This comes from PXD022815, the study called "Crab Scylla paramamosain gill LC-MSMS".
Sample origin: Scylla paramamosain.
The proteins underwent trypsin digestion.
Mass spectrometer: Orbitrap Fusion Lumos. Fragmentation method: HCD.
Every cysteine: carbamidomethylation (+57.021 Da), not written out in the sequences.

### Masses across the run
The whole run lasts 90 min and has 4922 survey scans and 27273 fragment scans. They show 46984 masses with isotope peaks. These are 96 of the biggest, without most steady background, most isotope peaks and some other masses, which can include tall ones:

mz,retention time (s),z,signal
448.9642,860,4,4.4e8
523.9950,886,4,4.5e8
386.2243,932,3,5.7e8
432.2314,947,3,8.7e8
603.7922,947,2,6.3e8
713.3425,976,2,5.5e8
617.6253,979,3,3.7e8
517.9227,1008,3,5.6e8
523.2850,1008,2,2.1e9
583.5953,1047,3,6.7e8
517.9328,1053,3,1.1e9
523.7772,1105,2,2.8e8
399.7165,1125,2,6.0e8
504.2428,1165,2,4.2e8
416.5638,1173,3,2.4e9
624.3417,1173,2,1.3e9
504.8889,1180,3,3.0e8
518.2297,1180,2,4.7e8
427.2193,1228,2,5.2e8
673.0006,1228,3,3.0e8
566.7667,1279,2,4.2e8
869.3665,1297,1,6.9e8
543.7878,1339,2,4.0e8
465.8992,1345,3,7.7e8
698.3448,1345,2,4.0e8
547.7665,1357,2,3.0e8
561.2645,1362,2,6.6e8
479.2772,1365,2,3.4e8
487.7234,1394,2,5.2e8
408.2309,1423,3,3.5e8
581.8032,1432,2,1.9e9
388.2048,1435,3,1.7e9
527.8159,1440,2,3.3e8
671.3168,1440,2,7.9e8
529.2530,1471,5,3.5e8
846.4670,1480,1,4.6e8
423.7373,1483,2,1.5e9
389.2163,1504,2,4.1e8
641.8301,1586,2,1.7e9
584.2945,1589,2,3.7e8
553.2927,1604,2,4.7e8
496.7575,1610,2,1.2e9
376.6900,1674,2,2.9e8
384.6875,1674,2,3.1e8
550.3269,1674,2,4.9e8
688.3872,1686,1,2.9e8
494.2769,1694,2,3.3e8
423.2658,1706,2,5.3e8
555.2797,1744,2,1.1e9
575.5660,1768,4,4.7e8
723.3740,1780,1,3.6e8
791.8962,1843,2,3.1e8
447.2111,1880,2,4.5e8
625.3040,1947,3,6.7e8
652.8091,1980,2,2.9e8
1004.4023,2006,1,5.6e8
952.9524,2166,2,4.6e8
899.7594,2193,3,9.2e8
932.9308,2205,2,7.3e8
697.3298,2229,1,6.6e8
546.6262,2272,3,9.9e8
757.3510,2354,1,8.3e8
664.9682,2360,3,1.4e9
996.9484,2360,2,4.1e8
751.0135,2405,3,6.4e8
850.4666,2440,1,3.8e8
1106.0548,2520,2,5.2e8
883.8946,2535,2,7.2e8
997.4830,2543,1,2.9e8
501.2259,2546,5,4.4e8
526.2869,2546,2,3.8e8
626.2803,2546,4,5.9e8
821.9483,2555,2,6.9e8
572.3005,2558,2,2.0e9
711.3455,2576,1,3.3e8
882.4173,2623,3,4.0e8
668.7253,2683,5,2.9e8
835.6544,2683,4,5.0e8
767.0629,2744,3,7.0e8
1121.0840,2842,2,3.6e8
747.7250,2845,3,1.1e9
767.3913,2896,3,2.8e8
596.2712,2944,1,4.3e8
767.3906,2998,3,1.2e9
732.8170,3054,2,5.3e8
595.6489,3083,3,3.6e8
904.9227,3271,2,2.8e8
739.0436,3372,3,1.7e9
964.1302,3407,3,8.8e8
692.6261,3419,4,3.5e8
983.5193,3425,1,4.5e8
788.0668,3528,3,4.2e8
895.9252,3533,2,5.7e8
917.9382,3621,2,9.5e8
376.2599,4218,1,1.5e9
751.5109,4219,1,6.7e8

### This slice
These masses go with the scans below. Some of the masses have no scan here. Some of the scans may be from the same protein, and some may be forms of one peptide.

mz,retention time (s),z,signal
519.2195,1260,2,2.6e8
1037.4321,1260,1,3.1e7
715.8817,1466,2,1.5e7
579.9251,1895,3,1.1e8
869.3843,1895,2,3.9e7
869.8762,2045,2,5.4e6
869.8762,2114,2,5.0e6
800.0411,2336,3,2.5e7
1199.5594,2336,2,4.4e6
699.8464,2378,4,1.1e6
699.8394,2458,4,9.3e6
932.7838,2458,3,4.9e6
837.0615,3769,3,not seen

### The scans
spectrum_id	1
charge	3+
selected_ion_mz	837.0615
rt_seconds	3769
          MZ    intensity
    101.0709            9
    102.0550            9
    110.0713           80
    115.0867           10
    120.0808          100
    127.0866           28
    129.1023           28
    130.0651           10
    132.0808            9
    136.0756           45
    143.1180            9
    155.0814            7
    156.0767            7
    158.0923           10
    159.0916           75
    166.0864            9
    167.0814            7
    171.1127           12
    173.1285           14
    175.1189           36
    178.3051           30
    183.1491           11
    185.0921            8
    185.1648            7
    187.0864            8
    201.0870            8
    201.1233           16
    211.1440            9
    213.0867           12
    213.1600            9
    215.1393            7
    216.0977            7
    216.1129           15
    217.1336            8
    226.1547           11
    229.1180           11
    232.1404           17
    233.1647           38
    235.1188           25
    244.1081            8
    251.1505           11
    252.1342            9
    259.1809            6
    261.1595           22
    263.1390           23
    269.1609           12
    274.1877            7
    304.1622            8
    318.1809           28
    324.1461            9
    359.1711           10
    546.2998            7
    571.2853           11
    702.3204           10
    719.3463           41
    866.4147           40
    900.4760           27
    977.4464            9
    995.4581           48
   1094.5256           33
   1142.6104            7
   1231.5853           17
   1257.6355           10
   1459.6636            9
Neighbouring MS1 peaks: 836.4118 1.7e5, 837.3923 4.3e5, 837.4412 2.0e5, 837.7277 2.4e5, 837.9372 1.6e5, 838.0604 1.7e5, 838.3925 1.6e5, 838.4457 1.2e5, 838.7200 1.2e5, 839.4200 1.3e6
Matched peaks: 175.1189 = y1 +R, 232.1404 = y2 +G, 719.3463 = y6, 866.4147 = y7 +F, 995.4581 = y8 +E, 1094.5256 = y9 +V, 1231.5853 = y10 +H, 1459.6636 = y12 +NN, 261.1595 = b2 +IF, 318.1809 = b3 +G, 158.0923 = y1-NH3, 702.3204 = y6-NH3, 977.4464 = y8-H2O, 233.1647 = a2, 201.1233 = int. VE-CO, 216.1129 = int. GW-CO, 229.1180 = int. VE, 244.1081 = int. GW, 269.1609 = int. PK(carb), 359.1711 = int. PFN, 102.0550 = Imm-E, 110.0713 = Imm-H, 120.0808 = Imm-F, 136.0756 = Imm-Y, 159.0916 = Imm-W
Peptide matches:
1. IFGWPK(carb)YDNNHVEFPFNEGR (40%)
Protein: Tyrosinase copper-binding domain-containing protein (O3P69_015363, A0AAW0T582), if the peptide is right

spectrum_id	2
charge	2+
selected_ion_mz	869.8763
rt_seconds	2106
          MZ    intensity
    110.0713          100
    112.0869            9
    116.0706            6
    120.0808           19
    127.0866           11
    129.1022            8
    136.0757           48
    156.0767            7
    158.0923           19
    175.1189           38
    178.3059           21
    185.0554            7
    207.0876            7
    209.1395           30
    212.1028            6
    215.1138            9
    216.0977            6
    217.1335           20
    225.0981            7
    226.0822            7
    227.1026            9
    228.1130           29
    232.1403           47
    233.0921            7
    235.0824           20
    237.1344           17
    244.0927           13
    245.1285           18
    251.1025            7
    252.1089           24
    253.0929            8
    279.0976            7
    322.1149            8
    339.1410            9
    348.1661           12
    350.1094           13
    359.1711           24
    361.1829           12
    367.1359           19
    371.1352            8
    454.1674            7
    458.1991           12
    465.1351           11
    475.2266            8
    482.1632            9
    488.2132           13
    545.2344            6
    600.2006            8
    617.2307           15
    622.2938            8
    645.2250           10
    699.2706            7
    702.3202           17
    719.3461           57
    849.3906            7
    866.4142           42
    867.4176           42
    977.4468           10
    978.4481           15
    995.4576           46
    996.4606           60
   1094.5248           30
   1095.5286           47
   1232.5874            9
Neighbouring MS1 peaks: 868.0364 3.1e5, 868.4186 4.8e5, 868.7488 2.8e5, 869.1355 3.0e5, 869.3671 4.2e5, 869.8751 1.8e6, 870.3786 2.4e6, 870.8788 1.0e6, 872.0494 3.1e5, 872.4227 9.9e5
Matched peaks: 175.1189 = y1 +R, 232.1403 = y2 +G, 361.1829 = y3 +E, 475.2266 = y4 +N, 622.2938 = y5 +F, 719.3461 = y6 +P, 866.4142 = y7 +F, 995.4576 = y8 +E, 1094.5248 = y9 +V, 279.0976 = b2 +YD, 645.2250 = b5 +NN(deam)H, 158.0923 = y1-NH3, 215.1138 = y2-NH3, 458.1991 = y4-NH3, 702.3202 = y6-NH3, 849.3906 = y7-NH3, 977.4468 = y8-H2O, 251.1025 = a2, 617.2307 = a5, 209.1395 = int. HV-CO, 216.0977 = int. NE-CO, 217.1335 = int. FP-CO, 225.0981 = int. N(deam)H-CO, 226.0822 = int. NE-H2O, 237.1344 = int. HV, 244.0927 = int. NE, 245.1285 = int. FP, 253.0929 = int. N(deam)H, 359.1711 = int. PFN, 367.1359 = int. NN(deam)H, 482.1632 = int. DNN(deam)H, 488.2132 = int. PFNE, 545.2344 = int. PFNEG, 110.0713 = Imm-H, 112.0869 = Imm-R-NH3, 120.0808 = Imm-F, 136.0757 = Imm-Y, 867.4176 = y7 13C
Peptide matches:
1. YDNN(deam)HVEFPFNEGR (50%)
2. YDN(deam)NHVEFPFNEGR (50%)
Protein: Tyrosinase copper-binding domain-containing protein (O3P69_015363, A0AAW0T582)

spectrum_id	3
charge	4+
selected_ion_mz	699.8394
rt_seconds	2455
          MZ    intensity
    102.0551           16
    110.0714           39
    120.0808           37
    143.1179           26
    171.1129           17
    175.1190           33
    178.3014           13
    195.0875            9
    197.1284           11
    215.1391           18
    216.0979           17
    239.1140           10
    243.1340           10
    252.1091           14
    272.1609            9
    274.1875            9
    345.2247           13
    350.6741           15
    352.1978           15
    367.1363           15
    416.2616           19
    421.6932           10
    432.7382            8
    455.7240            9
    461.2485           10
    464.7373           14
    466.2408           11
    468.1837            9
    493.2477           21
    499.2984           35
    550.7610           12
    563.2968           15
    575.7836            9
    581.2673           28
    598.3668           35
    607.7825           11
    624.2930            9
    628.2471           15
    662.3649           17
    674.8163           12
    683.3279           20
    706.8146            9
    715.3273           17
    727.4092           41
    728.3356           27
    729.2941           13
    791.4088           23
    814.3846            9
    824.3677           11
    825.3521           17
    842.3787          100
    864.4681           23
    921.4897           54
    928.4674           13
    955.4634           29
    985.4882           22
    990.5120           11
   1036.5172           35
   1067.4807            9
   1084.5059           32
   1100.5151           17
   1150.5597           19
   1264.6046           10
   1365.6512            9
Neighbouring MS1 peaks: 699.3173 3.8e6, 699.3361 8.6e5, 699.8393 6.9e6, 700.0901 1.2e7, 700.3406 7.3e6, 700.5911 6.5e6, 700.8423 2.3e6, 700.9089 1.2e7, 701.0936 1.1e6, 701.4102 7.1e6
Matched peaks: 175.1190 = y1 +R, 274.1875 = y2 +V, 345.2247 = y3 +A, 416.2616 = y4 +A, 563.2968 = y5 +M(ox), 662.3649 = y6 +V, 791.4088 = y7 +E, 928.4674 = y8 +H, 464.7373 = y8^2, 985.4882 = y9 +G, 493.2477 = y9^2, 1100.5151 = y10 +N(deam), 550.7610 = y10^2, 607.7825 = y11^2 +N, 715.3273 = y13^2 +TN, 215.1391 = b2 +LT, 352.1978 = b3 +H, 466.2408 = b4 +N, 581.2673 = b5 +D, 728.3356 = b6 +F, 842.3787 = b7 +N, 421.6932 = b7^2, 955.4634 = b8 +I, 1084.5059 = b9 +E, 499.2984 = y5-CH4SO, 598.3668 = y6-CH4SO, 727.4092 = y7-CH4SO, 864.4681 = y8-CH4SO, 432.7382 = y8-CH4SO^2, 921.4897 = y9-CH4SO, 461.2485 = y9-CH4SO^2, 1036.5172 = y10-CH4SO, 1150.5597 = y11-CH4SO, 575.7836 = y11-CH4SO^2, 1264.6046 = y12-CH4SO, 1365.6512 = y13-CH4SO, 683.3279 = y13-CH4SO^2, 706.8146 = y13-NH3^2, 197.1284 = b2-H2O, 824.3677 = b7-H2O, 825.3521 = b7-NH3, 1067.4807 = b9-NH3, 814.3846 = a7, 143.1179 = int. IG-CO, 171.1129 = int. IG, 195.0875 = int. GH, 216.0979 = int. TN, 239.1140 = int. TH, 243.1340 = int. IE, 252.1091 = int. HN, 272.1609 = int. GIT, 367.1363 = int. HND, 468.1837 = int. THND, 102.0551 = Imm-E, 110.0714 = Imm-H, 120.0808 = Imm-F
Peptide matches:
1. LTHNDFNIEIGITNNN(deam)GHEVM(ox)AAVR (99%)
Protein: Tyrosinase copper-binding domain-containing protein (O3P69_015363, A0AAW0T582)

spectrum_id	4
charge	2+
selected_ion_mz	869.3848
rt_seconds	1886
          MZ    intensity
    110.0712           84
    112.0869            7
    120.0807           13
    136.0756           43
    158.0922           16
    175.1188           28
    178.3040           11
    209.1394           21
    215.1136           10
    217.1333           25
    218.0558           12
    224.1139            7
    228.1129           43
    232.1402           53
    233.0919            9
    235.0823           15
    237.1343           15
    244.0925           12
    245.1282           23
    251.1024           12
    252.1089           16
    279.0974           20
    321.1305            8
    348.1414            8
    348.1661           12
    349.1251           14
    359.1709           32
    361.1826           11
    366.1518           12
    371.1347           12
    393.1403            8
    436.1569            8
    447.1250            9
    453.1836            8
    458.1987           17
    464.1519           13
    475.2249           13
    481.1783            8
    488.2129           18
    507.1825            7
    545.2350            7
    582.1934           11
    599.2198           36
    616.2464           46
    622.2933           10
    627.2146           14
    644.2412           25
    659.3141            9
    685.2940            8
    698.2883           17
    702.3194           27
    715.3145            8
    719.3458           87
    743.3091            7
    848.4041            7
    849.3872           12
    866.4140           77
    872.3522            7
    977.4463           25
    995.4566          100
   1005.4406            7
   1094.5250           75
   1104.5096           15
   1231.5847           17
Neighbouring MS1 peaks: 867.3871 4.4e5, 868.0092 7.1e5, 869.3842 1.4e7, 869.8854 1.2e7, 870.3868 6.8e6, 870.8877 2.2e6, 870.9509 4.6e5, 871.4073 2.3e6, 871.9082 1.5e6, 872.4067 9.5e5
Matched peaks: 175.1188 = y1 +R, 232.1402 = y2 +G, 361.1826 = y3 +E, 475.2249 = y4 +N, 622.2933 = y5 +F, 719.3458 = y6 +P, 866.4140 = y7 +F, 995.4566 = y8 +E, 1094.5250 = y9 +V, 1231.5847 = y10 +H, 279.0974 = b2 +YD, 393.1403 = b3 +N, 507.1825 = b4 +N, 644.2412 = b5 +H, 743.3091 = b6 +V, 872.3522 = b7 +E, 158.0922 = y1-NH3, 215.1136 = y2-NH3, 458.1987 = y4-NH3, 702.3194 = y6-NH3, 848.4041 = y7-H2O, 849.3872 = y7-NH3, 977.4463 = y8-H2O, 627.2146 = b5-NH3, 251.1024 = a2, 616.2464 = a5, 715.3145 = a6, 209.1394 = int. HV-CO, 217.1333 = int. FP-CO, 224.1139 = int. NH-CO, 237.1343 = int. HV, 244.0925 = int. NE, 245.1282 = int. FP, 252.1089 = int. NH, 359.1709 = int. PFN, 366.1518 = int. NNH, 481.1783 = int. DNNH, 488.2129 = int. PFNE, 545.2350 = int. PFNEG, 110.0712 = Imm-H, 112.0869 = Imm-R-NH3, 120.0807 = Imm-F, 136.0756 = Imm-Y
Peptide matches:
1. YDNNHVEFPFNEGR (99%)
Protein: Tyrosinase copper-binding domain-containing protein (O3P69_015363, A0AAW0T582)

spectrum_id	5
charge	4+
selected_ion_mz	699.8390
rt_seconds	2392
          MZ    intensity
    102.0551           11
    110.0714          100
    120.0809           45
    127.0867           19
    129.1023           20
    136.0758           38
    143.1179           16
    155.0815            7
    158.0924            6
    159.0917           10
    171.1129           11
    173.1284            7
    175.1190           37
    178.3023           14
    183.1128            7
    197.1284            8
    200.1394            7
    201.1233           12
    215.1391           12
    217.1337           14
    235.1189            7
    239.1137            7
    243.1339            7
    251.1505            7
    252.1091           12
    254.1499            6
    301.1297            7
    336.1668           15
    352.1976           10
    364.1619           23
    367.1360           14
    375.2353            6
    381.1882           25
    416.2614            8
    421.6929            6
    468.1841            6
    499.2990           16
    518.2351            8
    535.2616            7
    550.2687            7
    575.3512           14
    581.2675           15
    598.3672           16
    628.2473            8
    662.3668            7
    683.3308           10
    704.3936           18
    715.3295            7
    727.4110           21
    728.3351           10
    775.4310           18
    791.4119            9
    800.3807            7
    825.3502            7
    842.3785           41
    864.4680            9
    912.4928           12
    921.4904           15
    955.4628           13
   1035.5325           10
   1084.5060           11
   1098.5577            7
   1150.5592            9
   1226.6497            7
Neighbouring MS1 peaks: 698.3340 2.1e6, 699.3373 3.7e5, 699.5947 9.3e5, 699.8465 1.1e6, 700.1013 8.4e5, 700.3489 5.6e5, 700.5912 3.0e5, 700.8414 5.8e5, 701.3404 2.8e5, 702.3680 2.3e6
Matched peaks: 175.1190 = y1 +R, 416.2614 = y4 +AAV, 662.3668 = y6 +VM(ox), 791.4119 = y7 +E, 550.2687 = y10^2 +NGH, 715.3295 = y13^2 +TNN(deam), 800.3807 = y15^2 +GI, 215.1391 = b2 +LT, 352.1976 = b3 +H, 581.2675 = b5 +ND, 728.3351 = b6 +F, 842.3785 = b7 +N, 421.6929 = b7^2, 955.4628 = b8 +I, 1084.5060 = b9 +E, 158.0924 = y1-NH3, 499.2990 = y5-CH4SO, 598.3672 = y6-CH4SO, 727.4110 = y7-CH4SO, 864.4680 = y8-CH4SO, 921.4904 = y9-CH4SO, 1035.5325 = y10-CH4SO, 1150.5592 = y11-CH4SO, 683.3308 = y13-CH4SO^2, 197.1284 = b2-H2O, 825.3502 = b7-NH3, 143.1179 = int. IG-CO, 171.1129 = int. IG, 239.1137 = int. TH, 243.1339 = int. IE, 252.1091 = int. HN, 367.1360 = int. HND, 468.1841 = int. THND, 102.0551 = Imm-E, 110.0714 = Imm-H, 120.0809 = Imm-F
Peptide matches:
1. LTHNDFNIEIGITNN(deam)NGHEVM(ox)AAVR (45%)
2. LTHNDFNIEIGITN(deam)NNGHEVM(ox)AAVR (35%)
3. LTHNDFNIEIGITNNN(deam)GHEVM(ox)AAVR (20%)
Protein: Tyrosinase copper-binding domain-containing protein (O3P69_015363, A0AAW0T582)

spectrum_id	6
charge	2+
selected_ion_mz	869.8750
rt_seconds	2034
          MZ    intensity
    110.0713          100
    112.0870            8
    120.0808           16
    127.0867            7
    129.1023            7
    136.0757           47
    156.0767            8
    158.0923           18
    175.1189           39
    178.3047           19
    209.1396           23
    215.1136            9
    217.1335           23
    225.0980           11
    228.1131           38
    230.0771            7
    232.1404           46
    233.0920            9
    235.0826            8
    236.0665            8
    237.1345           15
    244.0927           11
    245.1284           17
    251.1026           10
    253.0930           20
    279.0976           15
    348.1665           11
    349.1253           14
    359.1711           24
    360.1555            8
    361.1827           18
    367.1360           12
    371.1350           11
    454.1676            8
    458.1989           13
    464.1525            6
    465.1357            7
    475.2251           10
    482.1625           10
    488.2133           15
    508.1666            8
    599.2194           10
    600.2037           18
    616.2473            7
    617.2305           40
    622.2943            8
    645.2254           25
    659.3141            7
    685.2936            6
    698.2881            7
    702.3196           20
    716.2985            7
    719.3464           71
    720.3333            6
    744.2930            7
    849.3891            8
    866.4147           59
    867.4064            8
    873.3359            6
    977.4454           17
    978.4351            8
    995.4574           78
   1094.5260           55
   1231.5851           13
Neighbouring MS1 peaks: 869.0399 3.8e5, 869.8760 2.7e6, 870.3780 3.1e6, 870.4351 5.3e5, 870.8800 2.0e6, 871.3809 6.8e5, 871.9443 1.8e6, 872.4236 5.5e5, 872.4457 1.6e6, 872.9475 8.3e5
Against scan 4, this peptide measures about 0.98 Da heavier. Recurring here: scan 4's y3, y4, y5, y6, y7, y8, y9 and y10. Shifted by that mass: scan 4's b4 to 508.1666, b5 to 645.2254, b6 to 744.2930, b7 to 873.3359.
Matched peaks: 175.1189 = y1 +R, 232.1404 = y2 +G, 361.1827 = y3 +E, 475.2251 = y4 +N, 622.2943 = y5 +F, 719.3464 = y6 +P, 866.4147 = y7 +F, 995.4574 = y8 +E, 1094.5260 = y9 +V, 1231.5851 = y10 +H, 279.0976 = b2 +YD, 508.1666 = b4 +NN(deam), 645.2254 = b5 +H, 744.2930 = b6 +V, 873.3359 = b7 +E, 158.0923 = y1-NH3, 215.1136 = y2-NH3, 458.1989 = y4-NH3, 702.3196 = y6-NH3, 849.3891 = y7-NH3, 977.4454 = y8-H2O, 978.4351 = y8-NH3, 251.1026 = a2, 617.2305 = a5, 716.2985 = a6, 209.1396 = int. HV-CO, 217.1335 = int. FP-CO, 225.0980 = int. N(deam)H-CO, 230.0771 = int. DN, 237.1345 = int. HV, 244.0927 = int. NE, 245.1284 = int. FP, 253.0930 = int. N(deam)H, 359.1711 = int. PFN, 367.1360 = int. NN(deam)H, 482.1625 = int. DNN(deam)H, 488.2133 = int. PFNE, 110.0713 = Imm-H, 112.0870 = Imm-R-NH3, 120.0808 = Imm-F, 136.0757 = Imm-Y
Peptide matches:
1. YDNN(deam)HVEFPFNEGR (55%)
2. YDN(deam)NHVEFPFNEGR (45%)
Protein: Tyrosinase copper-binding domain-containing protein (O3P69_015363, A0AAW0T582)

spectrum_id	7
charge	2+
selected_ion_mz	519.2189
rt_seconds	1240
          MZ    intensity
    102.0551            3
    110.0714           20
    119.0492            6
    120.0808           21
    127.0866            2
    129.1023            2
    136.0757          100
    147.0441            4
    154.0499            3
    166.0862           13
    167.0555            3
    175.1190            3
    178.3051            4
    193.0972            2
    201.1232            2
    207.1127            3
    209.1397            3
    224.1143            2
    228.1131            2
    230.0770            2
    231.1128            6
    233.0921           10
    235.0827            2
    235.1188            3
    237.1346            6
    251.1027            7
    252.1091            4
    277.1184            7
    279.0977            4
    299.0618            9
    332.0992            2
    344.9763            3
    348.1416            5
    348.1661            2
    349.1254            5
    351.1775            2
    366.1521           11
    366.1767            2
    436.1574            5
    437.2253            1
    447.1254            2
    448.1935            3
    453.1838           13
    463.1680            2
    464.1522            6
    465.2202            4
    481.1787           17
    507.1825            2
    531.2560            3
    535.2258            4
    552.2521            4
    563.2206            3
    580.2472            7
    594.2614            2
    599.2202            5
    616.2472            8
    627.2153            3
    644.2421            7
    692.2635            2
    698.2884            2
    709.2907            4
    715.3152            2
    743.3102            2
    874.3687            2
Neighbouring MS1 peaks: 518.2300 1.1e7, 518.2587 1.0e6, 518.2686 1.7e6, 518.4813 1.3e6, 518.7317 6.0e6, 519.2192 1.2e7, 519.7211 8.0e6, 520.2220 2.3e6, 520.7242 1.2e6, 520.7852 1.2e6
Against scan 4, the neutral mass is about 700.33 Da lighter. The peaks in common include that scan's b2, b4, b5 and b6. Moved by the same mass: scan 4's y7 to 166.0862 (y1 here), y10 to 531.2560 (y4 here).
Matched peaks: 166.0862 = y1 +F, 531.2560 = y4 +HVE, 874.3687 = y7 +DNN, 279.0977 = b2 +YD, 507.1825 = b4 +NN, 644.2421 = b5 +H, 743.3102 = b6 +V, 277.1184 = y2-H2O, 627.2153 = b5-NH3, 251.1027 = a2, 616.2472 = a5, 715.3152 = a6, 209.1397 = int. HV-CO, 224.1143 = int. NH-CO, 230.0770 = int. DN, 237.1346 = int. HV, 252.1091 = int. NH, 348.1661 = int. HVE-H2O, 351.1775 = int. NHV, 366.1521 = int. NNH, 366.1767 = int. HVE, 465.2202 = int. NNHV, 481.1787 = int. DNNH, 102.0551 = Imm-E, 110.0714 = Imm-H, 120.0808 = Imm-F, 136.0757 = Imm-Y
Peptide matches:
1. YDNNHVEF (85%)
Protein: Tyrosinase copper-binding domain-containing protein (O3P69_015363, A0AAW0T582)

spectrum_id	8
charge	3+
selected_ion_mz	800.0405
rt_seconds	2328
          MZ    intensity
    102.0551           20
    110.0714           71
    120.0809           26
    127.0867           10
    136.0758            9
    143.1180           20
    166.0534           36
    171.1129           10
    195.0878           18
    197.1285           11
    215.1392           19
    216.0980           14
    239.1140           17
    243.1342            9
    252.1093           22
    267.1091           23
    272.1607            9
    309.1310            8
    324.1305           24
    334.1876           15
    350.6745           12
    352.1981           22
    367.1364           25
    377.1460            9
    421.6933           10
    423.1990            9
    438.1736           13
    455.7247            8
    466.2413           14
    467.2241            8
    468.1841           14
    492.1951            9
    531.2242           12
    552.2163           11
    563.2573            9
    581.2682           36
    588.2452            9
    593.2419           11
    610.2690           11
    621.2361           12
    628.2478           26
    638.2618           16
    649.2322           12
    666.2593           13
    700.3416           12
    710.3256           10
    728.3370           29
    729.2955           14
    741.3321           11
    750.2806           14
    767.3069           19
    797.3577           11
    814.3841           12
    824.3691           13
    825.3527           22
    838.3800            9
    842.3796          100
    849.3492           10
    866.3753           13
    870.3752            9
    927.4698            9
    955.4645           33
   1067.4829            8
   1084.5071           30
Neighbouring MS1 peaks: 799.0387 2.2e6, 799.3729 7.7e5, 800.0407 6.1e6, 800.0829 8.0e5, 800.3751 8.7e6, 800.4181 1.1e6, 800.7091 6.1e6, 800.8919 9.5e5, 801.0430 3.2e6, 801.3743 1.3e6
Against scan 3, the neutral mass is about 398.23 Da lighter. The peaks in common include that scan's b3, b4, b5, b6, b7, b7^2, b8 and b9.
Matched peaks: 166.0534 = y1 +M(ox), 531.2242 = y4 +HEV, 588.2452 = y5 +G, 215.1392 = b2 +LT, 352.1981 = b3 +H, 466.2413 = b4 +N, 581.2682 = b5 +D, 728.3370 = b6 +F, 842.3796 = b7 +N, 421.6933 = b7^2, 955.4645 = b8 +I, 1084.5071 = b9 +E, 467.2241 = y4-CH4SO, 866.3753 = y8-CH4SO, 197.1285 = b2-H2O, 334.1876 = b3-H2O, 563.2573 = b5-H2O, 710.3256 = b6-H2O, 824.3691 = b7-H2O, 825.3527 = b7-NH3, 700.3416 = a6, 814.3841 = a7, 927.4698 = a8, 143.1180 = int. IG-CO, 171.1129 = int. IG, 195.0878 = int. GH, 216.0980 = int. TN, 239.1140 = int. TH, 243.1342 = int. IE, 252.1093 = int. HN, 267.1091 = int. HE, 272.1607 = int. GIT, 309.1310 = int. NGH, 324.1305 = int. GHE, 367.1364 = int. HND, 377.1460 = int. NDF, 423.1990 = int. GHEV, 438.1736 = int. NGHE, 468.1841 = int. THND, 102.0551 = Imm-E, 110.0714 = Imm-H, 120.0809 = Imm-F
Peptide matches:
1. LTHNDFNIEIGITNNNGHEVM(ox) (99%)
Protein: Tyrosinase copper-binding domain-containing protein (O3P69_015363, A0AAW0T582)

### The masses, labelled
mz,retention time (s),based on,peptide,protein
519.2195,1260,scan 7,YDNNHVEF,Tyrosinase copper-binding domain-containing protein (A0AAW0T582)
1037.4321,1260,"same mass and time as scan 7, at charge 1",YDNNHVEF,Tyrosinase copper-binding domain-containing protein (A0AAW0T582)
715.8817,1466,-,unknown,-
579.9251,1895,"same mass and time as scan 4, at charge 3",YDNNHVEFPFNEGR,Tyrosinase copper-binding domain-containing protein (A0AAW0T582)
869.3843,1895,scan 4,YDNNHVEFPFNEGR,Tyrosinase copper-binding domain-containing protein (A0AAW0T582)
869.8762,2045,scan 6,YDNN(deam)HVEFPFNEGR (site uncertain),Tyrosinase copper-binding domain-containing protein (A0AAW0T582)
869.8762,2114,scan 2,YDNN(deam)HVEFPFNEGR (site uncertain),Tyrosinase copper-binding domain-containing protein (A0AAW0T582)
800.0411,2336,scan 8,LTHNDFNIEIGITNNNGHEVM(ox),Tyrosinase copper-binding domain-containing protein (A0AAW0T582)
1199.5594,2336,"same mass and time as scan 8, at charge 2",LTHNDFNIEIGITNNNGHEVM(ox),Tyrosinase copper-binding domain-containing protein (A0AAW0T582)
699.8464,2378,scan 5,LTHNDFNIEIGITNN(deam)NGHEVM(ox)AAVR (site uncertain),Tyrosinase copper-binding domain-containing protein (A0AAW0T582)
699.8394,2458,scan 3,LTHNDFNIEIGITNNN(deam)GHEVM(ox)AAVR,Tyrosinase copper-binding domain-containing protein (A0AAW0T582)
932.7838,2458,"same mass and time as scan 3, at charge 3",LTHNDFNIEIGITNNN(deam)GHEVM(ox)AAVR,Tyrosinase copper-binding domain-containing protein (A0AAW0T582)
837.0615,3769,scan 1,IFGWPK(carb)YDNNHVEFPFNEGR (only a guess),"Tyrosinase copper-binding domain-containing protein (A0AAW0T582), if the peptide is right"

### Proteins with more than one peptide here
- Scans 2, 3, 4, 5, 6, 7 and 8: 4 peptides of Tyrosinase copper-binding domain-containing protein (O3P69_015363, A0AAW0T582). These scans cover residues 478-502 and 509-522 of its 676 residues. Scan 1 may belong here too.